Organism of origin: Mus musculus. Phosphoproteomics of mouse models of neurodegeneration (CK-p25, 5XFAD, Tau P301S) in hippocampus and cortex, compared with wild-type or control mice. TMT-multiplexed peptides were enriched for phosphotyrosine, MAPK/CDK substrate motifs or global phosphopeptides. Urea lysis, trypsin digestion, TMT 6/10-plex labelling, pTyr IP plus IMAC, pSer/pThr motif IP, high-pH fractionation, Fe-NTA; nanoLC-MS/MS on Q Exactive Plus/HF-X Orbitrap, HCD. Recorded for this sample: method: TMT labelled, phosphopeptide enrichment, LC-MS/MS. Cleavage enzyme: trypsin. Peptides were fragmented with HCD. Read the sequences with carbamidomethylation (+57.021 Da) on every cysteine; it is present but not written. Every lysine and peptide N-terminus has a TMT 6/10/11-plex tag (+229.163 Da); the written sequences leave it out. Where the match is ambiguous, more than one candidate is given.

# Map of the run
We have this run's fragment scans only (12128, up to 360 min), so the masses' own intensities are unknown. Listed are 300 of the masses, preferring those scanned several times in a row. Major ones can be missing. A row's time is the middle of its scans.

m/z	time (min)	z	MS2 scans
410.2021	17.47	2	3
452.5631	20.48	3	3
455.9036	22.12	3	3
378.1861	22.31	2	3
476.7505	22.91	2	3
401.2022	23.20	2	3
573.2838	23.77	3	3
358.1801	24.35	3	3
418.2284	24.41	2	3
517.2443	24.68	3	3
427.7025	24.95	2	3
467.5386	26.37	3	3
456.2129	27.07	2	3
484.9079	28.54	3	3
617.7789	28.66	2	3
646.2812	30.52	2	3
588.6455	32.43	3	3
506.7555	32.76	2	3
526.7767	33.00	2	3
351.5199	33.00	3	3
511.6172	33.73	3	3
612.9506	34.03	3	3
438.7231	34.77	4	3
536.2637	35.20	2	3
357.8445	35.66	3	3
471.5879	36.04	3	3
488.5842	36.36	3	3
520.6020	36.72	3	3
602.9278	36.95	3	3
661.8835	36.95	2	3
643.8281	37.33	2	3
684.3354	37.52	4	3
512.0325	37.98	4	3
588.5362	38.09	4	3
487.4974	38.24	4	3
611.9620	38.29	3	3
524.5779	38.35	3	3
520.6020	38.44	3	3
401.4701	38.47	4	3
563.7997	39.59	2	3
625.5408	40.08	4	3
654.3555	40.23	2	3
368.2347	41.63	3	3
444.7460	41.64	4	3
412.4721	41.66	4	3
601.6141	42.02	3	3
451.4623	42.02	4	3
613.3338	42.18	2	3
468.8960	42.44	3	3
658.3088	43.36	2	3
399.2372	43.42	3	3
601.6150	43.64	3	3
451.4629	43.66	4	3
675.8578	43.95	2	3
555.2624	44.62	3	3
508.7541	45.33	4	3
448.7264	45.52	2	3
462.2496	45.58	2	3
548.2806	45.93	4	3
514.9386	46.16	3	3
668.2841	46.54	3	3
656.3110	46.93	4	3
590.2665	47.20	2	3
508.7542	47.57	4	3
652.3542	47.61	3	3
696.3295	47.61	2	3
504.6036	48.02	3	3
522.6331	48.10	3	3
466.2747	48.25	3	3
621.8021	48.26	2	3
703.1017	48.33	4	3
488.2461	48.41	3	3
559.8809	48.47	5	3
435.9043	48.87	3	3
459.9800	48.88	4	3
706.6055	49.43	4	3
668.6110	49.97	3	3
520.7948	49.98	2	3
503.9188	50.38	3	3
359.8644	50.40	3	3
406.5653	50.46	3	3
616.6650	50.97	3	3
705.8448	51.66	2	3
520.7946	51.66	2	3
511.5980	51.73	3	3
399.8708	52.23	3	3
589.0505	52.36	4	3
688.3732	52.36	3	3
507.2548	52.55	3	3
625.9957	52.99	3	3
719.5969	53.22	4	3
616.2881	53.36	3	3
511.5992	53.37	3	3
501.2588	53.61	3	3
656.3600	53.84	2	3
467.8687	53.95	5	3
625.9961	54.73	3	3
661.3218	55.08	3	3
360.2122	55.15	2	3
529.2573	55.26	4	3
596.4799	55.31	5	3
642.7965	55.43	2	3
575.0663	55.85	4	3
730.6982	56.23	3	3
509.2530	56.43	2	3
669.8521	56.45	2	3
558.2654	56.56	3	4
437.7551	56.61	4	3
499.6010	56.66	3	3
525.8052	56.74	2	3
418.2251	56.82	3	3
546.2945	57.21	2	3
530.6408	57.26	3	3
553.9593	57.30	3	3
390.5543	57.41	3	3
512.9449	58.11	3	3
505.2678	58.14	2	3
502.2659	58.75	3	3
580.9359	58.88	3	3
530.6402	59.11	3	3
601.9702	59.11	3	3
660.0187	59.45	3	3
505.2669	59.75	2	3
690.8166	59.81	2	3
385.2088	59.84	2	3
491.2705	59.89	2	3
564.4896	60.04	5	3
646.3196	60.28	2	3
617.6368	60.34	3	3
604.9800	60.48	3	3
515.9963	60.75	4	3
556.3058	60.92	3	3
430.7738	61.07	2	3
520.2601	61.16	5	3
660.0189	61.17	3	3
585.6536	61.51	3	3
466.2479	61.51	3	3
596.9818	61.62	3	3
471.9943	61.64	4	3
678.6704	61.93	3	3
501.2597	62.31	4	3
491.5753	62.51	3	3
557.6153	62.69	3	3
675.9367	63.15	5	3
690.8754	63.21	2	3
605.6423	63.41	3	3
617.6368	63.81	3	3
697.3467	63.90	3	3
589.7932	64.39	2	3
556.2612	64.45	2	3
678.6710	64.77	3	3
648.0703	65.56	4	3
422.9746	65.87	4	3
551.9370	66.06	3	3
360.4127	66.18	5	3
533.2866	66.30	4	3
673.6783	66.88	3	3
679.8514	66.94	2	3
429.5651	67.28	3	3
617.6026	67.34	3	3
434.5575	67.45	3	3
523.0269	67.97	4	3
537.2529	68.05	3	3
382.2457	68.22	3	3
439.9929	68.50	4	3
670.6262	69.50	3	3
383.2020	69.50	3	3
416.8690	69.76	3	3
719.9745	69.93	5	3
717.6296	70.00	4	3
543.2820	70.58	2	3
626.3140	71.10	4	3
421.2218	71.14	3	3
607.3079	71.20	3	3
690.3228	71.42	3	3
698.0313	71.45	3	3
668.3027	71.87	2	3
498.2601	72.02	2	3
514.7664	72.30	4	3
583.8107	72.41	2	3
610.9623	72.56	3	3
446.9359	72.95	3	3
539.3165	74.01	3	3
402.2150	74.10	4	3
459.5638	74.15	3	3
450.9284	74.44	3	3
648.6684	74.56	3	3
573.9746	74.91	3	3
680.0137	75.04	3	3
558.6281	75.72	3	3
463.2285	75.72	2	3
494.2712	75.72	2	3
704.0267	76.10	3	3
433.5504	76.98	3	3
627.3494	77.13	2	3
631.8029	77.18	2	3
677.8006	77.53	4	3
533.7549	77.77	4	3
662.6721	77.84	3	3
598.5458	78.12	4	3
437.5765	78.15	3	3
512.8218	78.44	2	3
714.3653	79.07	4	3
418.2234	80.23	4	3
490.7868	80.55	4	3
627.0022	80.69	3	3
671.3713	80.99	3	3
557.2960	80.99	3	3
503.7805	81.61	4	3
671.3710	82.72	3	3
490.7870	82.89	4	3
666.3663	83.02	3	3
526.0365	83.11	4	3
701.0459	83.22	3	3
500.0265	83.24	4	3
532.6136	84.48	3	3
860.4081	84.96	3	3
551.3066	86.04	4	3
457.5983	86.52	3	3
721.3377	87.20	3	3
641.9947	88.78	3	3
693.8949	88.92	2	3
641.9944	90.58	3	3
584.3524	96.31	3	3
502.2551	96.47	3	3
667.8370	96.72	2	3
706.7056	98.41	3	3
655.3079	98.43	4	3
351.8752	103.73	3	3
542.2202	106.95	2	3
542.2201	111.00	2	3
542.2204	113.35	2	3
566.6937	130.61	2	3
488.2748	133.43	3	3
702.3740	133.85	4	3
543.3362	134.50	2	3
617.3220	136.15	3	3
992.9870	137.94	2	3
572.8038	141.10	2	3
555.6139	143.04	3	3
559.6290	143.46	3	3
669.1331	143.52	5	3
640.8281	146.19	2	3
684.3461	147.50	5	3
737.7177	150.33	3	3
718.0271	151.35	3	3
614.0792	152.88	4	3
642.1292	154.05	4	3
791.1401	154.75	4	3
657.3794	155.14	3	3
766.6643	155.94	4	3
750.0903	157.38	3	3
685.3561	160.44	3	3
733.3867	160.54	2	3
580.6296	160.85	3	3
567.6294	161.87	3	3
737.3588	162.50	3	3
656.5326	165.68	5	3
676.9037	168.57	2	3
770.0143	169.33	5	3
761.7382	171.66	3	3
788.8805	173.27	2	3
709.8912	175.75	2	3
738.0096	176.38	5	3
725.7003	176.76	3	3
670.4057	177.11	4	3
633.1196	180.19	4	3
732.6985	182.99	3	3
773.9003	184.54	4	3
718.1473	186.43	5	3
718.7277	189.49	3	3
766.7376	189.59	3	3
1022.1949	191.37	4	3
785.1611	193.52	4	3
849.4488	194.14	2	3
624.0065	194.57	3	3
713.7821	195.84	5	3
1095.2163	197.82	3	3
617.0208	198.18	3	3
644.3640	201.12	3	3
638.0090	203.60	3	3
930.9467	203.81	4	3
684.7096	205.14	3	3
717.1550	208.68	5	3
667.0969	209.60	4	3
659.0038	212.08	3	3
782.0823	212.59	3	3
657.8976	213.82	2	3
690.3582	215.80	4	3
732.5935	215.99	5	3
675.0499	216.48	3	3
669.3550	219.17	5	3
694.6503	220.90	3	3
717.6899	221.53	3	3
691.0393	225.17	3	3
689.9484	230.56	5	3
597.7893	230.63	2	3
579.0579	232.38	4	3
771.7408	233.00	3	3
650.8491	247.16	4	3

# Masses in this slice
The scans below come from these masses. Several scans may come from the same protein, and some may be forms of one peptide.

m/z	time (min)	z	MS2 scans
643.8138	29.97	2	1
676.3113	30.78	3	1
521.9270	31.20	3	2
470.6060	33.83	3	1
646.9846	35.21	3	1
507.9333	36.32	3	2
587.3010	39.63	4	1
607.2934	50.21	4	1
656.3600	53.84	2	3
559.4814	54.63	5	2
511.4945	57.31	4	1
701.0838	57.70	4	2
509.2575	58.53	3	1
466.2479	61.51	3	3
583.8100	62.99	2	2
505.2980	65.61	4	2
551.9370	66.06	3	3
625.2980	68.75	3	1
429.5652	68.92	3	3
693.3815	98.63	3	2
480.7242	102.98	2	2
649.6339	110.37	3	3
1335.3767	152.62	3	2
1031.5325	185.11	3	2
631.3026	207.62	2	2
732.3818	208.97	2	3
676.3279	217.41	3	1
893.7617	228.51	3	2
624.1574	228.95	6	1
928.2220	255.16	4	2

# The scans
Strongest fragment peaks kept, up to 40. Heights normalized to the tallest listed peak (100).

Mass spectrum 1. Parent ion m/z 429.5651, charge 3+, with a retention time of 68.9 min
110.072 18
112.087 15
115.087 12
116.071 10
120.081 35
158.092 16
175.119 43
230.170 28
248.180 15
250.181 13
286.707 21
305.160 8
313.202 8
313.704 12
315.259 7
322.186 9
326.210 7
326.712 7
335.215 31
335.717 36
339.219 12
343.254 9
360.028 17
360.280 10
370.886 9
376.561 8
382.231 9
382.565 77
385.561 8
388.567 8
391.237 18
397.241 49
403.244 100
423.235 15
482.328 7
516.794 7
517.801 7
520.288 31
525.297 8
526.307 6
Assignment: IRTS[Phospho]PTFR
Match confidence: probable, 85%
Competing matches: IRT[Phospho]SPTFR, outside chance, 10%
Too few site-determining ions to place the modification firmly.
Assigned peaks (first sequence):
110.072 18 n/a
112.087 15 imm. R-NH3
115.087 12 n/a
116.071 10 n/a
120.081 35 imm. F
158.092 16 y1-NH3
175.119 43 y1
230.170 28 whole tag
248.180 15 n/a
250.181 13 b2^2
286.707 21 n/a
305.160 8 y2-NH3
313.202 8 n/a
313.704 12 n/a
315.259 7 a1
322.186 9 y2
326.210 7 n/a
326.712 7 n/a
335.215 31 b4-H3PO4^2
335.717 36 n/a
339.219 12 n/a
343.254 9 b1
360.028 17 n/a
360.280 10 n/a
370.886 9 n/a
376.561 8 n/a
382.231 9 n/a
382.565 77 n/a
385.561 8 n/a
388.567 8 n/a
391.237 18 n/a
397.241 49 n/a
403.244 100 n/a
423.235 15 y3
482.328 7 b2-NH3
516.794 7 n/a
517.801 7 n/a
520.288 31 y4
525.297 8 n/a
526.307 6 n/a

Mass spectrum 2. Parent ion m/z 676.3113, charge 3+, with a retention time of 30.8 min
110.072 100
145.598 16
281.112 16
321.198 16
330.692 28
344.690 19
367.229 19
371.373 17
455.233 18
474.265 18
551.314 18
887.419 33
Assignment: HPSHSTS[Phospho]PSGPGDEVAR
Match confidence: uncertain, 50%
Competing matches: HPSHS[Phospho]TSPSGPGDEVAR, outside chance, 20%; HPSHST[Phospho]SPSGPGDEVAR, outside chance, 10%; other, outside chance, 20%
Too few site-determining ions to place the modification firmly.
Assigned peaks (first sequence):
110.072 100 imm. H
145.598 16 n/a
281.112 16 n/a
321.198 16 n/a
330.692 28 n/a
344.690 19 b4^2
367.229 19 b1
371.373 17 n/a
455.233 18 n/a
474.265 18 y4
551.314 18 b3
887.419 33 y9

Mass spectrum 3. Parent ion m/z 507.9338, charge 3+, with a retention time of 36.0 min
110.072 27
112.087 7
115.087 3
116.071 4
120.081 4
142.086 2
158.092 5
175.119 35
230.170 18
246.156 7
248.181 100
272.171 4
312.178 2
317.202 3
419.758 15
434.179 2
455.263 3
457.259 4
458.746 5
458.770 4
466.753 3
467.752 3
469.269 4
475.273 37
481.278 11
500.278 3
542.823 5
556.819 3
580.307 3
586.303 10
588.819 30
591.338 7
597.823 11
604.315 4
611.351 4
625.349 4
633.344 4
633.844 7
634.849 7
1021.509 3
Assignment: SASPQRS[Phospho]ARPR
Match confidence: probable, 90%
Assigned peaks:
110.072 27 n/a
112.087 7 imm. R-NH3
115.087 3 n/a
116.071 4 n/a
120.081 4 n/a
142.086 2 n/a
158.092 5 y1-NH3
175.119 35 y1
230.170 18 whole tag
246.156 7 n/a
248.181 100 n/a
272.171 4 y2
312.178 2 n/a
317.202 3 b1
419.758 15 n/a
434.179 2 n/a
455.263 3 n/a
457.259 4 b3-H2O
458.746 5 n/a
458.770 4 n/a
466.753 3 n/a
467.752 3 n/a
469.269 4 n/a
475.273 37 b3
481.278 11 n/a
500.278 3 n/a
542.823 5 n/a
556.819 3 n/a
580.307 3 n/a
586.303 10 n/a
588.819 30 n/a
591.338 7 n/a
597.823 11 n/a
604.315 4 n/a
611.351 4 n/a
625.349 4 b10-H3PO4^2
633.344 4 n/a
633.844 7 n/a
634.849 7 n/a
1021.509 3 n/a

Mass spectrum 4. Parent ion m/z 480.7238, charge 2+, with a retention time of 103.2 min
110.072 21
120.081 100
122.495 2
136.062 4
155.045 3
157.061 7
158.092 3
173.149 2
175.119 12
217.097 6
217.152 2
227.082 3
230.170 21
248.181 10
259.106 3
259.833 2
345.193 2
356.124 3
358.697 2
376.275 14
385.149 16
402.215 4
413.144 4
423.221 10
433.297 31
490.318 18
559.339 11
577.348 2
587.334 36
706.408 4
Assignment: no reliable match

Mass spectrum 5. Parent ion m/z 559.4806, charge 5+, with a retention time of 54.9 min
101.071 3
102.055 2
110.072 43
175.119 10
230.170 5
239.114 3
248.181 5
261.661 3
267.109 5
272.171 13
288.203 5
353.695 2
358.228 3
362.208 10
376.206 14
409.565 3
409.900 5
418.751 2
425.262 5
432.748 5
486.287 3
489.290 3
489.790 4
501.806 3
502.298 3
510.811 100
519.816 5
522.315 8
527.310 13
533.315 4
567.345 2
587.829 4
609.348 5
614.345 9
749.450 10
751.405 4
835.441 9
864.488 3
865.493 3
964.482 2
Assignment: QQQHLLQS[Phospho]PVSHHEPESPHLR
Match confidence: probable, 90%
Competing matches: QQQHLLQSPVS[Phospho]HHEPESPHLR, outside chance, 5%
Too few site-determining ions to place the modification firmly.
Assigned peaks (first sequence):
101.071 3 imm. Q
102.055 2 imm. E
110.072 43 imm. H
175.119 10 y1
230.170 5 whole tag
239.114 3 internal-HE-CO
248.181 5 n/a
261.661 3 y4^2
267.109 5 internal-HE
272.171 13 n/a
288.203 5 y2
353.695 2 n/a
358.228 3 b1
362.208 10 n/a
376.206 14 b4^2
409.565 3 n/a
409.900 5 n/a
418.751 2 n/a
425.262 5 y3
432.748 5 b5^2
486.287 3 b2
489.290 3 b6^2
489.790 4 n/a
501.806 3 n/a
502.298 3 n/a
510.811 100 n/a
519.816 5 n/a
522.315 8 y4
527.310 13 n/a
533.315 4 n/a
567.345 2 n/a
587.829 4 b8-H3PO4^2
609.348 5 y5
614.345 9 b3
749.450 10 n/a
751.405 4 b4
835.441 9 y7
864.488 3 b5
865.493 3 b5 isotope
964.482 2 y8

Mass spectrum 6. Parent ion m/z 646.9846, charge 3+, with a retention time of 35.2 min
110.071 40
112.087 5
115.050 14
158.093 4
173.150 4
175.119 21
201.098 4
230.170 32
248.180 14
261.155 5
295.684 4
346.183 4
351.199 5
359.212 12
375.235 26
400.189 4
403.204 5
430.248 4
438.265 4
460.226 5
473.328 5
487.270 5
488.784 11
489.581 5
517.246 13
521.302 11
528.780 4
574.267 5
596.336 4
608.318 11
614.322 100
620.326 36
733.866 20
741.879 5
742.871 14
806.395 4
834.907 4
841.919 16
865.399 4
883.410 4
Assignment: EAGHGS[Phospho]DKEDISR
Match confidence: secure, 99%
Assigned peaks:
110.071 40 imm. H
112.087 5 imm. R-NH3
115.050 14 n/a
158.093 4 y1-NH3
173.150 4 n/a
175.119 21 y1
201.098 4 n/a
230.170 32 whole tag
248.180 14 n/a
261.155 5 n/a
295.684 4 n/a
346.183 4 n/a
351.199 5 n/a
359.212 12 b1
375.235 26 y3
400.189 4 n/a
403.204 5 n/a
430.248 4 b2
438.265 4 n/a
460.226 5 n/a
473.328 5 n/a
487.270 5 b3
488.784 11 y6^2
489.581 5 n/a
517.246 13 n/a
521.302 11 n/a
528.780 4 n/a
574.267 5 n/a
596.336 4 n/a
608.318 11 n/a
614.322 100 precursor-H3PO4^3
620.326 36 n/a
733.866 20 b10-H3PO4^2
741.879 5 y12-H3PO4^2
742.871 14 n/a
806.395 4 n/a
834.907 4 n/a
841.919 16 n/a
865.399 4 b7-H3PO4
883.410 4 n/a

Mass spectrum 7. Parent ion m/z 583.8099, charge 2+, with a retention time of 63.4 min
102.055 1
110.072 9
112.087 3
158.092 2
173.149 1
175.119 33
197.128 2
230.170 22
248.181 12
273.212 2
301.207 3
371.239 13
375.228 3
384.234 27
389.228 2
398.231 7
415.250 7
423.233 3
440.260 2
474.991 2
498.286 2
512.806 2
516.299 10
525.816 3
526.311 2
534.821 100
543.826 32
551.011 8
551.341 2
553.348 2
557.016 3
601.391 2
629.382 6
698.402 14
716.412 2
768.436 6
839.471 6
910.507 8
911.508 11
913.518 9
Assignment: ANTLS[Phospho]PVR
Match confidence: secure, 99%
Assigned peaks:
102.055 1 n/a
110.072 9 n/a
112.087 3 imm. R-NH3
158.092 2 y1-NH3
173.149 1 n/a
175.119 33 y1
197.128 2 internal-PV
230.170 22 whole tag
248.181 12 n/a
273.212 2 a1
301.207 3 b1
371.239 13 y3
375.228 3 n/a
384.234 27 n/a
389.228 2 n/a
398.231 7 n/a
415.250 7 b2
423.233 3 n/a
440.260 2 y4-H3PO4
474.991 2 n/a
498.286 2 b3-H2O
512.806 2 n/a
516.299 10 b3
525.816 3 n/a
526.311 2 n/a
534.821 100 precursor-H3PO4^2
543.826 32 n/a
551.011 8 n/a
551.341 2 n/a
553.348 2 y5-H3PO4
557.016 3 n/a
601.391 2 a4
629.382 6 b4
698.402 14 b5-H3PO4
716.412 2 n/a
768.436 6 y7-H3PO4
839.471 6 n/a
910.507 8 n/a
911.508 11 n/a
913.518 9 n/a

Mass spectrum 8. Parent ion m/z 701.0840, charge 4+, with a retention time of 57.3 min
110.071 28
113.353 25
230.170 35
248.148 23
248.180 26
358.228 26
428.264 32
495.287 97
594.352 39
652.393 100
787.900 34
Assignment: AGHVPYCDPCKGPNGHS[Phospho]PGVR isolated at M+1
Match confidence: uncertain, 50%
Competing matches: AGHVPY[Phospho]CDPCKGPN[Deamidated]GHSPGVR, outside chance, 5%; AGHVPY[Phospho]CDPCKGPNGHSPGVR isolated at M+1, outside chance, 5%; other, uncertain, 40%
Assigned peaks (first sequence):
110.071 28 imm. H
113.353 25 n/a
230.170 35 whole tag
248.148 23 b3^2
248.180 26 n/a
358.228 26 b2
428.264 32 y4
495.287 97 b3
594.352 39 b4
652.393 100 n/a
787.900 34 n/a

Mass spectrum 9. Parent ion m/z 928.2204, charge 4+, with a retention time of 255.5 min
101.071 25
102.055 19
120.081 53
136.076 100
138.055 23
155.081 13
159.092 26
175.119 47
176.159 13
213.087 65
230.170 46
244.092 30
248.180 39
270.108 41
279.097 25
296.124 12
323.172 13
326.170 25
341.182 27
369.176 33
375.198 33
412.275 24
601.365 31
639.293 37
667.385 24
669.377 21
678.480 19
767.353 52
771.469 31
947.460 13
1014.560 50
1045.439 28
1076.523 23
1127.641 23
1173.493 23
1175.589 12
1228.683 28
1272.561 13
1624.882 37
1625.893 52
Assignment: S[Phospho]LEQYDQVPDGVSGTSLPDLATLNEGILLAER
Match confidence: probable, 90%
Assigned peaks:
101.071 25 imm. Q
102.055 19 imm. E
120.081 53 n/a
136.076 100 imm. Y
138.055 23 n/a
155.081 13 n/a
159.092 26 n/a
175.119 47 y1
176.159 13 n/a
213.087 65 internal-PD
230.170 46 whole tag
244.092 30 internal-DQ
248.180 39 n/a
270.108 41 internal-PDG
279.097 25 internal-YD
296.124 12 n/a
323.172 13 n/a
326.170 25 internal-LPD
341.182 27 n/a
369.176 33 a1
375.198 33 y3
412.275 24 b2-H3PO4
601.365 31 y5
639.293 37 b3
667.385 24 n/a
669.377 21 b4-H3PO4
678.480 19 n/a
767.353 52 b4
771.469 31 y7
947.460 13 b6-H3PO4
1014.560 50 y9
1045.439 28 b6
1076.523 23 n/a
1127.641 23 y10
1173.493 23 b7
1175.589 12 n/a
1228.683 28 y11
1272.561 13 b8
1624.882 37 y15
1625.893 52 y15 isotope

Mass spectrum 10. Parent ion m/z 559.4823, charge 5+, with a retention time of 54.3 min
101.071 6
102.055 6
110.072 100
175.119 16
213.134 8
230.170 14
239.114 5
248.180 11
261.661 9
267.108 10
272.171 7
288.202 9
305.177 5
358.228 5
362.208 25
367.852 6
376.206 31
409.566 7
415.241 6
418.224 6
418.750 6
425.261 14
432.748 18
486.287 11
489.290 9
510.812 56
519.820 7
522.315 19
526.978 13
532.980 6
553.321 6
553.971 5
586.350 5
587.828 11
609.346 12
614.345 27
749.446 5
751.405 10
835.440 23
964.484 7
Same precursor as scan 5. Shared peaks include that scan's y1, y2, y3, y4, y4^2, y5, y7 and y8.
Assignment: QQQHLLQS[Phospho]PVSHHEPESPHLR
Match confidence: probable, 90%
Competing matches: QQQHLLQSPVS[Phospho]HHEPESPHLR, outside chance, 5%
Too few site-determining ions to place the modification firmly.
Assigned peaks (first sequence):
101.071 6 imm. Q
102.055 6 imm. E
110.072 100 imm. H
175.119 16 y1
213.134 8 y3^2
230.170 14 whole tag
239.114 5 internal-HE-CO
248.180 11 n/a
261.661 9 y4^2
267.108 10 internal-HE
272.171 7 n/a
288.202 9 y2
305.177 5 y5^2
358.228 5 b1
362.208 25 n/a
367.852 6 y9^3
376.206 31 b4^2
409.566 7 n/a
415.241 6 n/a
418.224 6 y7^2
418.750 6 n/a
425.261 14 y3
432.748 18 b5^2
486.287 11 b2
489.290 9 b6^2
510.812 56 n/a
519.820 7 n/a
522.315 19 y4
526.978 13 n/a
532.980 6 n/a
553.321 6 b7^2
553.971 5 n/a
586.350 5 a3
587.828 11 b8-H3PO4^2
609.346 12 y5
614.345 27 b3
749.446 5 n/a
751.405 10 b4
835.440 23 y7
964.484 7 y8

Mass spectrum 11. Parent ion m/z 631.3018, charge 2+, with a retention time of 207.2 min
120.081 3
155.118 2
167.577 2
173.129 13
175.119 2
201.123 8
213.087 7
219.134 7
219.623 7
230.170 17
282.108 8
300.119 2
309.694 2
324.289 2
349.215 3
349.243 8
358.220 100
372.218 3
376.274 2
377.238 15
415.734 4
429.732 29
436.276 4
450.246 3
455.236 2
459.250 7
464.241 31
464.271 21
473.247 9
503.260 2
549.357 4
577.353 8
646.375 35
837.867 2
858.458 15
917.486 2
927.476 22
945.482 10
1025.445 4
Assignment: FSIS[Phospho]PDSLS
Match confidence: secure, 99%
Assigned peaks:
120.081 3 imm. F
155.118 2 n/a
167.577 2 n/a
173.129 13 n/a
175.119 2 n/a
201.123 8 y2-H2O
213.087 7 n/a
219.134 7 y2
219.623 7 n/a
230.170 17 whole tag
282.108 8 internal-PDS-H2O
300.119 2 internal-PDS
309.694 2 n/a
324.289 2 n/a
349.215 3 n/a
349.243 8 a1
358.220 100 n/a
372.218 3 n/a
376.274 2 n/a
377.238 15 b1
415.734 4 n/a
429.732 29 n/a
436.276 4 a2
450.246 3 n/a
455.236 2 n/a
459.250 7 n/a
464.241 31 n/a
464.271 21 b2
473.247 9 n/a
503.260 2 n/a
549.357 4 a3
577.353 8 b3
646.375 35 b4-H3PO4
837.867 2 n/a
858.458 15 b6-H3PO4
917.486 2 n/a
927.476 22 n/a
945.482 10 b7-H3PO4
1025.445 4 b7-H2O

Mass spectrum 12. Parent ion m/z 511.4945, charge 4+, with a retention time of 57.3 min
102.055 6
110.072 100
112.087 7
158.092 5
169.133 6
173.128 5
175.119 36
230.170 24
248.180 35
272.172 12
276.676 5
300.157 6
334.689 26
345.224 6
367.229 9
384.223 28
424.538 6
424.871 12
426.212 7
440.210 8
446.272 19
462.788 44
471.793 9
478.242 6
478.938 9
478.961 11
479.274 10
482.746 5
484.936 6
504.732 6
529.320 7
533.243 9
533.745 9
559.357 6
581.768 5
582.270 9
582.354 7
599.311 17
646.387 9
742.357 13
Assignment: QES[Phospho]ADHEGPHSLTLGR
Match confidence: secure, 99%
Assigned peaks:
102.055 6 imm. E
110.072 100 imm. H
112.087 7 imm. R-NH3
158.092 5 y1-NH3
169.133 6 n/a
173.128 5 n/a
175.119 36 y1
230.170 24 whole tag
248.180 35 n/a
272.172 12 n/a
276.676 5 n/a
300.157 6 n/a
334.689 26 n/a
345.224 6 y3
367.229 9 n/a
384.223 28 n/a
424.538 6 n/a
424.871 12 n/a
426.212 7 n/a
440.210 8 b6-H3PO4^2
446.272 19 y4
462.788 44 n/a
471.793 9 n/a
478.242 6 n/a
478.938 9 n/a
478.961 11 n/a
479.274 10 n/a
482.746 5 n/a
484.936 6 n/a
504.732 6 b7-H3PO4^2
529.320 7 n/a
533.243 9 n/a
533.745 9 n/a
559.357 6 y5
581.768 5 b9-H3PO4^2
582.270 9 n/a
582.354 7 n/a
599.311 17 n/a
646.387 9 y6
742.357 13 b5-H3PO4

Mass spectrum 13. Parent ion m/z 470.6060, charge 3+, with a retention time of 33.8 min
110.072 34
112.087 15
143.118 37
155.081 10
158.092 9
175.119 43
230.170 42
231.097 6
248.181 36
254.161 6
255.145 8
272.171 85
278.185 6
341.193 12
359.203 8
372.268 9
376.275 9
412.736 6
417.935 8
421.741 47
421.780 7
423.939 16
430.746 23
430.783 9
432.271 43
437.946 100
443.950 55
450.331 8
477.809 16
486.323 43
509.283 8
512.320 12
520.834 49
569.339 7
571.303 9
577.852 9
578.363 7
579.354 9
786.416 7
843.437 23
Assignment: KRLDS[Phospho]PR
Match confidence: secure, 98%
Assigned peaks:
110.072 34 n/a
112.087 15 imm. R-NH3
143.118 37 n/a
155.081 10 n/a
158.092 9 y1-NH3
175.119 43 y1
230.170 42 whole tag
231.097 6 n/a
248.181 36 n/a
254.161 6 y2-H2O
255.145 8 y2-NH3
272.171 85 y2
278.185 6 n/a
341.193 12 y3-H3PO4
359.203 8 n/a
372.268 9 b2^2
376.275 9 n/a
412.736 6 n/a
417.935 8 n/a
421.741 47 n/a
421.780 7 n/a
423.939 16 n/a
430.746 23 n/a
430.783 9 n/a
432.271 43 n/a
437.946 100 precursor-H3PO4^3
443.950 55 n/a
450.331 8 n/a
477.809 16 b4-NH3^2
486.323 43 b4^2
509.283 8 n/a
512.320 12 n/a
520.834 49 b5-H3PO4^2
569.339 7 n/a
571.303 9 n/a
577.852 9 n/a
578.363 7 n/a
579.354 9 n/a
786.416 7 n/a
843.437 23 n/a

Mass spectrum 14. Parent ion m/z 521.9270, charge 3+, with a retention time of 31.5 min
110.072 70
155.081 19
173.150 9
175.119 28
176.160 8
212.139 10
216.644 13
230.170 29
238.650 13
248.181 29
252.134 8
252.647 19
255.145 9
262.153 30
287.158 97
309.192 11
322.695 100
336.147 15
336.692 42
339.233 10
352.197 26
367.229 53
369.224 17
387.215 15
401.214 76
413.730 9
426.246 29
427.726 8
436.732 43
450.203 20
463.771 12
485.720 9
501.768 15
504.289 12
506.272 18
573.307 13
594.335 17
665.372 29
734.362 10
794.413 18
Assignment: HHS[Phospho]VEAAPGPPR
Match confidence: secure, 99%
Assigned peaks:
110.072 70 imm. H
155.081 19 internal-PG
173.150 9 n/a
175.119 28 y1
176.160 8 n/a
212.139 10 n/a
216.644 13 n/a
230.170 29 whole tag
238.650 13 n/a
248.181 29 n/a
252.134 8 internal-PGP
252.647 19 b2^2
255.145 9 y2-NH3
262.153 30 y5^2
287.158 97 b3-H3PO4^2
309.192 11 n/a
322.695 100 n/a
336.147 15 b3^2
336.692 42 b4-H3PO4^2
339.233 10 a1
352.197 26 y3-NH3
367.229 53 b1
369.224 17 y3
387.215 15 n/a
401.214 76 b5-H3PO4^2
413.730 9 n/a
426.246 29 y4
427.726 8 n/a
436.732 43 b6-H3PO4^2
450.203 20 b5^2
463.771 12 n/a
485.720 9 b6^2
501.768 15 n/a
504.289 12 b2
506.272 18 y5-NH3
573.307 13 b3-H3PO4
594.335 17 y6
665.372 29 y7
734.362 10 n/a
794.413 18 y8

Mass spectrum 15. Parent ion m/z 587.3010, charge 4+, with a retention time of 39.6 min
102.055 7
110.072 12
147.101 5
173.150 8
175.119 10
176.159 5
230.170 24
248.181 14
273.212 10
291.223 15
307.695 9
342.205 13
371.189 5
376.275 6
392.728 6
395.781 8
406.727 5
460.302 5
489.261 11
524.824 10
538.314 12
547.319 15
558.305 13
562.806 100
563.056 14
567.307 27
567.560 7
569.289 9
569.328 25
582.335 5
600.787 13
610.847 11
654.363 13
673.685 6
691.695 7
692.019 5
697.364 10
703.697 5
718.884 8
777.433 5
Assignment: RVES[Phospho]EESGDEEGKK
Match confidence: secure, 99%
Assigned peaks:
102.055 7 imm. E
110.072 12 n/a
147.101 5 n/a
173.150 8 n/a
175.119 10 n/a
176.159 5 n/a
230.170 24 whole tag
248.181 14 n/a
273.212 10 n/a
291.223 15 n/a
307.695 9 b3^2
342.205 13 b4-H3PO4^2
371.189 5 n/a
376.275 6 y1
392.728 6 n/a
395.781 8 y3^2
406.727 5 b5-H3PO4^2
460.302 5 y4^2
489.261 11 n/a
524.824 10 y5^2
538.314 12 n/a
547.319 15 n/a
558.305 13 n/a
562.806 100 precursor-H3PO4^4
563.056 14 precursor-H3PO4^4 isotope
567.307 27 n/a
567.560 7 n/a
569.289 9 n/a
569.328 25 n/a
582.335 5 y6^2
600.787 13 b9-H3PO4^2
610.847 11 y7^2
654.363 13 y8^2
673.685 6 n/a
691.695 7 n/a
692.019 5 n/a
697.364 10 n/a
703.697 5 n/a
718.884 8 y9^2
777.433 5 n/a

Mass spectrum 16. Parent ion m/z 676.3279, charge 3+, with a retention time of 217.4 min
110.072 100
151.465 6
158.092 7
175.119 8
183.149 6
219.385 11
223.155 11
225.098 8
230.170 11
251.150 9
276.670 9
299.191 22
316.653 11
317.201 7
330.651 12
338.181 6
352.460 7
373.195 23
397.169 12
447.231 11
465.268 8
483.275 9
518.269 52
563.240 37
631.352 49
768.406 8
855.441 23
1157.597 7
Assignment: S[Phospho]PS[Phospho]PISTLSHLAGSAGR
Match confidence: favoured, 65%
Competing matches: S[Phospho]PSPIS[Phospho]TLSHLAGSAGR, outside chance, 15%; S[Phospho]PSPIST[Phospho]LSHLAGSAGR, outside chance, 10%
Too few site-determining ions to place the modification firmly.
Assigned peaks (first sequence):
110.072 100 imm. H
151.465 6 n/a
158.092 7 y1-NH3
175.119 8 y1
183.149 6 n/a
219.385 11 n/a
223.155 11 internal-HL-CO
225.098 8 internal-SH
230.170 11 whole tag
251.150 9 internal-HL
276.670 9 n/a
299.191 22 n/a
316.653 11 n/a
317.201 7 n/a
330.651 12 n/a
338.181 6 internal-LSH
352.460 7 n/a
373.195 23 n/a
397.169 12 b1
447.231 11 y5
465.268 8 n/a
483.275 9 n/a
518.269 52 y6
563.240 37 b3-H3PO4
631.352 49 y7
768.406 8 y8
855.441 23 y9
1157.597 7 n/a

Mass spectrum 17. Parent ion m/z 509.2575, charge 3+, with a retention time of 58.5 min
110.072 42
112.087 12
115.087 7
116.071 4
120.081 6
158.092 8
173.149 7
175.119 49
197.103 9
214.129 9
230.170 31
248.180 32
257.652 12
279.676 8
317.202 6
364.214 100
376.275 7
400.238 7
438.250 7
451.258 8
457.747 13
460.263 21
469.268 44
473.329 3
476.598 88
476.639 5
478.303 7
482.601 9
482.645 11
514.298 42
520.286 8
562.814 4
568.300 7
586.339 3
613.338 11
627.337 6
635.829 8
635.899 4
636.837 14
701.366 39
Assignment: SISS[Phospho]DGRPLER
Match confidence: uncertain, 55%
Competing matches: SIS[Phospho]SDGRPLER, outside chance, 35%; S[Phospho]ISSDGRPLER, outside chance, 5%
Too few site-determining ions to place the modification firmly.
Assigned peaks (first sequence):
110.072 42 n/a
112.087 12 imm. R-NH3
115.087 7 n/a
116.071 4 n/a
120.081 6 n/a
158.092 8 y1-NH3
173.149 7 n/a
175.119 49 y1
197.103 9 n/a
214.129 9 internal-GR
230.170 31 whole tag
248.180 32 n/a
257.652 12 y4^2
279.676 8 n/a
317.202 6 b1
364.214 100 y6^2
376.275 7 n/a
400.238 7 n/a
438.250 7 n/a
451.258 8 n/a
457.747 13 b7-H3PO4^2
460.263 21 n/a
469.268 44 n/a
473.329 3 n/a
476.598 88 precursor-H3PO4^3
476.639 5 n/a
478.303 7 n/a
482.601 9 n/a
482.645 11 n/a
514.298 42 y4
520.286 8 n/a
562.814 4 b9-H3PO4^2
568.300 7 n/a
586.339 3 b4-H3PO4
613.338 11 n/a
627.337 6 b10-H3PO4^2
635.829 8 n/a
635.899 4 n/a
636.837 14 n/a
701.366 39 b5-H3PO4

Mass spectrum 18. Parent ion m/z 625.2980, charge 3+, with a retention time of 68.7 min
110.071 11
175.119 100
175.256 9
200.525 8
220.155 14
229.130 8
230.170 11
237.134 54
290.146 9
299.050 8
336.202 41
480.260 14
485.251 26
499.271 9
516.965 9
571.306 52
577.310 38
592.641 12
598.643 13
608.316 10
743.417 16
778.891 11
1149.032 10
Assignment: no confident match

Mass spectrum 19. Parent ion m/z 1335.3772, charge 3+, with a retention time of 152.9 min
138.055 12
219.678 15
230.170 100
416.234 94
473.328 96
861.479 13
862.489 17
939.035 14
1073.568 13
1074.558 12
Assignment: ADPVLLNNHSNLKPAPTVPAAPSS[Phospho]PDATSEPK isolated at M+1
Match confidence: outside chance, 35%
Competing matches: ADPVLLNNHSNLKPAPTVPAAPS[Phospho]SPDATSEPK isolated at M+1, outside chance, 5%; ADPVLLNNHS[Phospho]NLKPAPTVPAAPSSPDATSEPK isolated at M+1, outside chance, 5%; other, uncertain, 55%
Too few site-determining ions to place the modification firmly.
Assigned peaks (first sequence):
138.055 12 n/a
219.678 15 n/a
230.170 100 whole tag
416.234 94 b2
473.328 96 y2
861.479 13 y6
862.489 17 y6 isotope
939.035 14 n/a
1073.568 13 y8
1074.558 12 n/a

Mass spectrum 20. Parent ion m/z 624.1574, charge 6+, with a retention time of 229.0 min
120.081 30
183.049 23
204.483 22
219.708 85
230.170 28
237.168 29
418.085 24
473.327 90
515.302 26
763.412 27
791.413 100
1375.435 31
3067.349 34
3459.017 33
Assignment: LAQT[Phospho]VM[Oxidation]TSRIVGTTAYMAPEALRGEIT[Phospho]PK
Match confidence: outside chance, 20%
Competing matches: LAQTVM[Oxidation]TS[Phospho]RIVGTTAYMAPEALRGEIT[Phospho]PK, outside chance, 10%; LAQTVM[Oxidation]T[Phospho]SRIVGTTAYMAPEALRGEIT[Phospho]PK, outside chance, 5%; other, favoured, 65%
Too few site-determining ions to place the modification firmly.
Assigned peaks (first sequence):
120.081 30 n/a
183.049 23 n/a
204.483 22 n/a
219.708 85 n/a
230.170 28 whole tag
237.168 29 y2^2
418.085 24 n/a
473.327 90 y2
515.302 26 n/a
763.412 27 b11^2
791.413 100 n/a
1375.435 31 n/a
3067.349 34 n/a
3459.017 33 n/a

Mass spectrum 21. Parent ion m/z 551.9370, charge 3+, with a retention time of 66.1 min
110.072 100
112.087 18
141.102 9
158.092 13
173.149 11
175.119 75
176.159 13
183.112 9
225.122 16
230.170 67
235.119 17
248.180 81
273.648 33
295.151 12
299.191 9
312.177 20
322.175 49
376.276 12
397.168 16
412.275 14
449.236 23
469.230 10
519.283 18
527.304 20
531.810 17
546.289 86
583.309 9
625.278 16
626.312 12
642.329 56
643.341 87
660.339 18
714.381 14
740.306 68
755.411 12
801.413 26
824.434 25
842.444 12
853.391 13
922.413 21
Assignment: S[Phospho]LDDLSAPPHHR
Match confidence: secure, 99%
Assigned peaks:
110.072 100 imm. H
112.087 18 imm. R-NH3
141.102 9 n/a
158.092 13 y1-NH3
173.149 11 n/a
175.119 75 y1
176.159 13 n/a
183.112 9 n/a
225.122 16 y3^2
230.170 67 whole tag
235.119 17 internal-PH
248.180 81 n/a
273.648 33 y4^2
295.151 12 y2-NH3
299.191 9 n/a
312.177 20 y2
322.175 49 y5^2
376.276 12 n/a
397.168 16 b1
412.275 14 b2-H3PO4
449.236 23 y3
469.230 10 internal-PPHH
519.283 18 precursor-H3PO4^3
527.304 20 b3-H3PO4
531.810 17 n/a
546.289 86 y4
583.309 9 n/a
625.278 16 b3
626.312 12 y5-NH3
642.329 56 b4-H3PO4
643.341 87 y5
660.339 18 n/a
714.381 14 y6
740.306 68 b4
755.411 12 b5-H3PO4
801.413 26 y7
824.434 25 n/a
842.444 12 b6-H3PO4
853.391 13 b5
922.413 21 b6-H2O

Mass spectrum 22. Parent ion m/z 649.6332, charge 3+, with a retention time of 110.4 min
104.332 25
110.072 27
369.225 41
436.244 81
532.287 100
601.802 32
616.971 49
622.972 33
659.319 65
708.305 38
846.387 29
Assignment: ARPTTDS[Phospho]FDDYPPR
Match confidence: favoured, 80%
Competing matches: other, outside chance, 20%
Assigned peaks:
104.332 25 n/a
110.072 27 n/a
369.225 41 y3
436.244 81 b6^2
532.287 100 y4
601.802 32 b9-H3PO4^2
616.971 49 precursor-H3PO4^3
622.972 33 n/a
659.319 65 b10-H3PO4^2
708.305 38 b10^2
846.387 29 n/a

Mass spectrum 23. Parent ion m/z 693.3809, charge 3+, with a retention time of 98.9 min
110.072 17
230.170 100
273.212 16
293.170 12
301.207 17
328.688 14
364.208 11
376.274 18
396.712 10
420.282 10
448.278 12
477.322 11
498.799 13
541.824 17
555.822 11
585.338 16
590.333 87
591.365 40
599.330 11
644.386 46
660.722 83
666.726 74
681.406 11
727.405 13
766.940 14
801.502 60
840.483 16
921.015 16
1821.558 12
Assignment: AFHAALRNS[Phospho]PINTK
Match confidence: secure, 99%
Assigned peaks:
110.072 17 imm. H
230.170 100 whole tag
273.212 16 a1
293.170 12 b3^2
301.207 17 b1
328.688 14 b4^2
364.208 11 b5^2
376.274 18 y1
396.712 10 n/a
420.282 10 a2
448.278 12 b2
477.322 11 y2
498.799 13 b7^2
541.824 17 n/a
555.822 11 b8^2
585.338 16 b3
590.333 87 b9-H3PO4^2
591.365 40 y3
599.330 11 n/a
644.386 46 n/a
660.722 83 precursor-H3PO4^3
666.726 74 n/a
681.406 11 n/a
727.405 13 b5
766.940 14 y12-H3PO4^2
801.502 60 y5
840.483 16 b6
921.015 16 n/a
1821.558 12 n/a

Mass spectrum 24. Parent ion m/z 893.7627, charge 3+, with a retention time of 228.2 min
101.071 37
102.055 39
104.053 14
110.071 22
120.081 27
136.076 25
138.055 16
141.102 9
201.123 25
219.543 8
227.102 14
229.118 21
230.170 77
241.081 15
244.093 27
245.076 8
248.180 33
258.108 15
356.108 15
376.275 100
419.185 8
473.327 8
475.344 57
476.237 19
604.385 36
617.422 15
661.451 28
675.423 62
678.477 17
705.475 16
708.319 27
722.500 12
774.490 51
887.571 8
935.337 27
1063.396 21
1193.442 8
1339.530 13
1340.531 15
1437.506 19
Assignment: MDS[Phospho]YEQEEDIDQIVAEVK
Match confidence: probable, 90%
Assigned peaks:
101.071 37 imm. Q
102.055 39 imm. E
104.053 14 imm. M
110.071 22 n/a
120.081 27 n/a
136.076 25 imm. Y
138.055 16 n/a
141.102 9 n/a
201.123 25 internal-DI-CO
219.543 8 n/a
227.102 14 n/a
229.118 21 internal-DI
230.170 77 whole tag
241.081 15 n/a
244.093 27 internal-DQ
245.076 8 internal-ED
248.180 33 n/a
258.108 15 internal-EQ
356.108 15 n/a
376.275 100 y1
419.185 8 n/a
473.327 8 n/a
475.344 57 y2
476.237 19 b2
604.385 36 y3
617.422 15 n/a
661.451 28 n/a
675.423 62 y4
678.477 17 n/a
705.475 16 n/a
708.319 27 b4-H3PO4
722.500 12 n/a
774.490 51 y5
887.571 8 y6
935.337 27 b5
1063.396 21 b6
1193.442 8 n/a
1339.530 13 n/a
1340.531 15 n/a
1437.506 19 n/a

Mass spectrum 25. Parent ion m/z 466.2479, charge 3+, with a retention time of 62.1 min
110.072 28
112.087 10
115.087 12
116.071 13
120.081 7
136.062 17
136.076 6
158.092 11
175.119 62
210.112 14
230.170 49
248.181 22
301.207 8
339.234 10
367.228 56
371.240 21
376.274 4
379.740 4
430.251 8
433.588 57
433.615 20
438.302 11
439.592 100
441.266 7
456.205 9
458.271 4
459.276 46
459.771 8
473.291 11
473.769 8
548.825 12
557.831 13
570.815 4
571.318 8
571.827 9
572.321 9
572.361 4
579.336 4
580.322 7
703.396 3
Assignment: AASPFRS[Phospho]PVR
Match confidence: secure, 99%
Assigned peaks:
110.072 28 n/a
112.087 10 imm. R-NH3
115.087 12 n/a
116.071 13 n/a
120.081 7 imm. F
136.062 17 n/a
136.076 6 n/a
158.092 11 y1-NH3
175.119 62 y1
210.112 14 n/a
230.170 49 whole tag
248.181 22 n/a
301.207 8 b1
339.234 10 n/a
367.228 56 n/a
371.240 21 y3
376.274 4 n/a
379.740 4 n/a
430.251 8 b6^2
433.588 57 precursor-H3PO4^3
433.615 20 n/a
438.302 11 n/a
439.592 100 n/a
441.266 7 b3-H2O
456.205 9 n/a
458.271 4 n/a
459.276 46 b3
459.771 8 n/a
473.291 11 n/a
473.769 8 n/a
548.825 12 n/a
557.831 13 n/a
570.815 4 n/a
571.318 8 n/a
571.827 9 n/a
572.321 9 n/a
572.361 4 n/a
579.336 4 n/a
580.322 7 n/a
703.396 3 b5

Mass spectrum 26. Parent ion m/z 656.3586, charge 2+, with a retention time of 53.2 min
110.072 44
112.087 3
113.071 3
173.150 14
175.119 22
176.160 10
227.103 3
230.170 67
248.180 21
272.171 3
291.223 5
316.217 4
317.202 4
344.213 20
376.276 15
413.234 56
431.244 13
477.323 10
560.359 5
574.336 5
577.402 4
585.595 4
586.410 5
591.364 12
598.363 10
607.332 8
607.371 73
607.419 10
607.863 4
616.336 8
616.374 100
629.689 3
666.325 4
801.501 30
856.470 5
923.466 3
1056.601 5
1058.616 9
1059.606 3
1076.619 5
Relative to scan 23, the neutral mass is about 766.42 Da lighter. Shared peaks include that scan's y1, y2, y3 and y5.
Assignment: NS[Phospho]PINTK
Match confidence: secure, 99%
Assigned peaks:
110.072 44 n/a
112.087 3 n/a
113.071 3 n/a
173.150 14 n/a
175.119 22 n/a
176.160 10 n/a
227.103 3 n/a
230.170 67 whole tag
248.180 21 n/a
272.171 3 n/a
291.223 5 n/a
316.217 4 a1
317.202 4 n/a
344.213 20 b1
376.276 15 y1
413.234 56 b2-H3PO4
431.244 13 n/a
477.323 10 y2
560.359 5 n/a
574.336 5 y3-NH3
577.402 4 n/a
585.595 4 n/a
586.410 5 n/a
591.364 12 y3
598.363 10 n/a
607.332 8 n/a
607.371 73 precursor-H3PO4^2
607.419 10 n/a
607.863 4 n/a
616.336 8 n/a
616.374 100 n/a
629.689 3 n/a
666.325 4 n/a
801.501 30 y5
856.470 5 n/a
923.466 3 n/a
1056.601 5 n/a
1058.616 9 n/a
1059.606 3 n/a
1076.619 5 n/a

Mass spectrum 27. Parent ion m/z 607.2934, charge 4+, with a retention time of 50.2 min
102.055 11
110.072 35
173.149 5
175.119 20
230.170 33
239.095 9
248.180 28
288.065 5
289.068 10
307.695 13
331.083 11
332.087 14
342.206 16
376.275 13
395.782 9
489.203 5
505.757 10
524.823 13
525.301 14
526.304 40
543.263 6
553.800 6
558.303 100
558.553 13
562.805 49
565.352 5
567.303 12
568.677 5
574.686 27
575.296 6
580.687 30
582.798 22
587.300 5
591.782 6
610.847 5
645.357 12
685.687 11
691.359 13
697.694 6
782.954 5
Against scan 15, this peptide measures about 79.97 Da heavier. Recurring here: that scan's b3^2, y1, y3^2, y5^2 and y7^2.
Assignment: RVES[Phospho]EES[Phospho]GDEEGKK
Match confidence: secure, 99%
Assigned peaks:
102.055 11 imm. E
110.072 35 n/a
173.149 5 n/a
175.119 20 n/a
230.170 33 whole tag
239.095 9 n/a
248.180 28 n/a
288.065 5 n/a
289.068 10 n/a
307.695 13 b3^2
331.083 11 n/a
332.087 14 n/a
342.206 16 b4-H3PO4^2
376.275 13 y1
395.782 9 y3^2
489.203 5 n/a
505.757 10 n/a
524.823 13 y5^2
525.301 14 n/a
526.304 40 n/a
543.263 6 n/a
553.800 6 n/a
558.303 100 n/a
558.553 13 n/a
562.805 49 n/a
565.352 5 n/a
567.303 12 n/a
568.677 5 n/a
574.686 27 n/a
575.296 6 n/a
580.687 30 n/a
582.798 22 precursor-H3PO4^4
587.300 5 n/a
591.782 6 n/a
610.847 5 y7^2
645.357 12 y8-H3PO4^2
685.687 11 n/a
691.359 13 n/a
697.694 6 n/a
782.954 5 n/a

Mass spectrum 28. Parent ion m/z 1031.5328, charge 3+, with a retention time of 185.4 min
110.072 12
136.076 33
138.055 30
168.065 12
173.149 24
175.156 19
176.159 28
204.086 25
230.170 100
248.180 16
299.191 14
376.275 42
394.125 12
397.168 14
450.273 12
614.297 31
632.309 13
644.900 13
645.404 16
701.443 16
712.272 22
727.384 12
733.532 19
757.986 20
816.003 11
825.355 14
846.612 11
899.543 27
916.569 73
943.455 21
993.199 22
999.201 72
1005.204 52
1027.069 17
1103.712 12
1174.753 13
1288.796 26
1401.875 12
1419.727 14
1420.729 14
Assignment: S[Phospho]AEDLTDGSYDDILNAEQLKK
Match confidence: probable, 90%
Assigned peaks:
110.072 12 n/a
136.076 33 imm. Y
138.055 30 n/a
168.065 12 n/a
173.149 24 n/a
175.156 19 n/a
176.159 28 n/a
204.086 25 n/a
230.170 100 whole tag
248.180 16 n/a
299.191 14 n/a
376.275 42 y1
394.125 12 internal-YDD
397.168 14 b1
450.273 12 n/a
614.297 31 b4-H3PO4
632.309 13 n/a
644.900 13 y7^2
645.404 16 y7^2 isotope
701.443 16 y8^2
712.272 22 b4
727.384 12 b5-H3PO4
733.532 19 y2
757.986 20 y9^2
816.003 11 n/a
825.355 14 b5
846.612 11 y3
899.543 27 n/a
916.569 73 n/a
943.455 21 b7-H3PO4
993.199 22 n/a
999.201 72 n/a
1005.204 52 n/a
1027.069 17 n/a
1103.712 12 y5
1174.753 13 y6
1288.796 26 y7
1401.875 12 y8
1419.727 14 n/a
1420.729 14 n/a

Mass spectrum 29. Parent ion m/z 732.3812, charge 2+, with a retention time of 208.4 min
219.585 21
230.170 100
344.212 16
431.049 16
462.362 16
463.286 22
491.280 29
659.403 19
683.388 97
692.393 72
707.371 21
Assignment: GGFFS[Phospho]PWK
Match confidence: probable, 90%
Assigned peaks:
219.585 21 n/a
230.170 100 whole tag
344.212 16 b2
431.049 16 n/a
462.362 16 n/a
463.286 22 a3
491.280 29 b3
659.403 19 y3
683.388 97 precursor-H3PO4^2
692.393 72 n/a
707.371 21 b5-H3PO4

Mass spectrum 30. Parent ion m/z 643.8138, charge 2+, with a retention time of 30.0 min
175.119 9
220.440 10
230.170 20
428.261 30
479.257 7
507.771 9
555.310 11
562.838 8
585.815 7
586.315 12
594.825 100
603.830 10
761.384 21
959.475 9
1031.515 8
Assignment: GPNGHS[Phospho]PGVR
Match confidence: probable, 90%
Assigned peaks:
175.119 9 y1
220.440 10 n/a
230.170 20 whole tag
428.261 30 y4
479.257 7 n/a
507.771 9 b9-H3PO4^2
555.310 11 b4
562.838 8 n/a
585.815 7 n/a
586.315 12 n/a
594.825 100 precursor-H3PO4^2
603.830 10 n/a
761.384 21 b6-H3PO4
959.475 9 n/a
1031.515 8 n/a

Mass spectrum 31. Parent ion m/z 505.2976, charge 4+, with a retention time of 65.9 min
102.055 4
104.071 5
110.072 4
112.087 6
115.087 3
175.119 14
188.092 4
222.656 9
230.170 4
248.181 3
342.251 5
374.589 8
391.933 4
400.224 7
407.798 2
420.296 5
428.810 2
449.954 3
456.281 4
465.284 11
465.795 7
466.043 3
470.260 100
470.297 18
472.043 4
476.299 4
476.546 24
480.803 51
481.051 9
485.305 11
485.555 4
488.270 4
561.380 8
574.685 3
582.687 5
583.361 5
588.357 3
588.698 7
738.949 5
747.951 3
Assignment: KLRPVS[Phospho]PEEIRR
Match confidence: probable, 90%
Assigned peaks:
102.055 4 imm. E
104.071 5 n/a
110.072 4 n/a
112.087 6 imm. R-NH3
115.087 3 n/a
175.119 14 y1
188.092 4 n/a
222.656 9 y3^2
230.170 4 whole tag
248.181 3 n/a
342.251 5 b2-NH3^2
374.589 8 n/a
391.933 4 n/a
400.224 7 y6^2
407.798 2 n/a
420.296 5 b3-NH3^2
428.810 2 b3^2
449.954 3 n/a
456.281 4 n/a
465.284 11 n/a
465.795 7 n/a
466.043 3 n/a
470.260 100 n/a
470.297 18 n/a
472.043 4 n/a
476.299 4 n/a
476.546 24 n/a
480.803 51 precursor-H3PO4^4
481.051 9 precursor-H3PO4^4 isotope
485.305 11 n/a
485.555 4 n/a
488.270 4 n/a
561.380 8 b6-H3PO4^2
574.685 3 n/a
582.687 5 n/a
583.361 5 n/a
588.357 3 n/a
588.698 7 n/a
738.949 5 b9-H3PO4^2
747.951 3 n/a

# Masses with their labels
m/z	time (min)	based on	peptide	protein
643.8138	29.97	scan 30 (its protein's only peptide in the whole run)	GPNGHS[Phospho]PGVR	Zfyve1 (rests on one peptide)
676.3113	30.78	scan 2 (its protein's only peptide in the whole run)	HPSHSTS[Phospho]PSGPGDEVAR (site uncertain)	Arfip2 (rests on one peptide)
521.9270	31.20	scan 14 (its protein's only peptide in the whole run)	HHS[Phospho]VEAAPGPPR	Elfn1 (rests on one peptide)
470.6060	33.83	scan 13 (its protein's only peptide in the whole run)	KRLDS[Phospho]PR	Bcas1 (rests on one peptide)
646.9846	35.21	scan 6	EAGHGS[Phospho]DKEDISR	Atp2b4
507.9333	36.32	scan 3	SASPQRS[Phospho]ARPR	Membrane-associated guanylate kinase, WW and PDZ domain-containing protein 2 (Q80TU0)
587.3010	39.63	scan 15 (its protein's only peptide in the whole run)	RVES[Phospho]EESGDEEGKK	Ppp1r7 (rests on one peptide)
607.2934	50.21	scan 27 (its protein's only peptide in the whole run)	RVES[Phospho]EES[Phospho]GDEEGKK	Ppp1r7 (rests on one peptide)
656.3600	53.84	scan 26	NS[Phospho]PINTK	Arpc5l
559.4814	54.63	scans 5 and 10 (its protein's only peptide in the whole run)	QQQHLLQS[Phospho]PVSHHEPESPHLR (site uncertain)	Arfgef1 (rests on one peptide)
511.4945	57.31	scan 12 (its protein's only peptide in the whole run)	QES[Phospho]ADHEGPHSLTLGR	Sptbn4 (rests on one peptide)
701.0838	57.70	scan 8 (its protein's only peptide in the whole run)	AGHVPYCDPCKGPNGHS[Phospho]PGVR isolated at M+1 (only a guess)	Zfyve1, if the peptide is right (rests on one peptide)
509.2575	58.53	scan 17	SISS[Phospho]DGRPLER (site uncertain)	Sipa1l1
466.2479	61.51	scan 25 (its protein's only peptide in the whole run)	AASPFRS[Phospho]PVR	Bag3 (rests on one peptide)
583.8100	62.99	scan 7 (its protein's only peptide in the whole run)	ANTLS[Phospho]PVR	Peak1 (rests on one peptide)
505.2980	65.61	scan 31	KLRPVS[Phospho]PEEIRR	Spire1
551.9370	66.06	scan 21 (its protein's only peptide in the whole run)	S[Phospho]LDDLSAPPHHR	Ccdc85c (rests on one peptide)
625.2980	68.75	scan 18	unassigned	-
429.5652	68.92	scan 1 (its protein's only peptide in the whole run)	IRTS[Phospho]PTFR (site uncertain)	Rpl23a (rests on one peptide)
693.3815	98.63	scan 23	AFHAALRNS[Phospho]PINTK	Arpc5l
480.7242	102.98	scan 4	unassigned	-
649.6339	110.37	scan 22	ARPTTDS[Phospho]FDDYPPR (uncertain)	Eif4b, if the peptide is right
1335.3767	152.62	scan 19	ADPVLLNNHSNLKPAPTVPAAPSS[Phospho]PDATSEPK isolated at M+1 (only a guess)	Cend1, if the peptide is right
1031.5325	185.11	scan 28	S[Phospho]AEDLTDGSYDDILNAEQLKK	Armc10
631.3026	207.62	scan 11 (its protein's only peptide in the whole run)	FSIS[Phospho]PDSLS	Kcnj11 (rests on one peptide)
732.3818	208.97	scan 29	GGFFS[Phospho]PWK	Membrane-associated guanylate kinase, WW and PDZ domain-containing protein 2 (Q80TU0)
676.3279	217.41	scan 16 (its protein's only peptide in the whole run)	S[Phospho]PS[Phospho]PISTLSHLAGSAGR (site uncertain)	Grm5 (rests on one peptide)
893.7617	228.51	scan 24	MDS[Phospho]YEQEEDIDQIVAEVK	Apba1
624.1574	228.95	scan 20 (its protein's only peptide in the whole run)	LAQT[Phospho]VM[Oxidation]TSRIVGTTAYMAPEALRGEIT[Phospho]PK (only a guess)	Irak4, if the peptide is right (rests on one peptide)
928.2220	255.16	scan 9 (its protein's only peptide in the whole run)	S[Phospho]LEQYDQVPDGVSGTSLPDLATLNEGILLAER	Eps15l1 (rests on one peptide)

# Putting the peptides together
- Scans 3 and 29: 2 peptides of Membrane-associated guanylate kinase, WW and PDZ domain-containing protein 2 (mKIAA0705, Q80TU0). These scans cover residues 527-534 and 1147-1157 of its 1252 residues.
- Scans 23 and 26: 2 peptides of Actin-related protein 2/3 complex subunit 5-like protein (Arpc5l, Q9D898). These scans cover residues 56-69 of its 153 residues.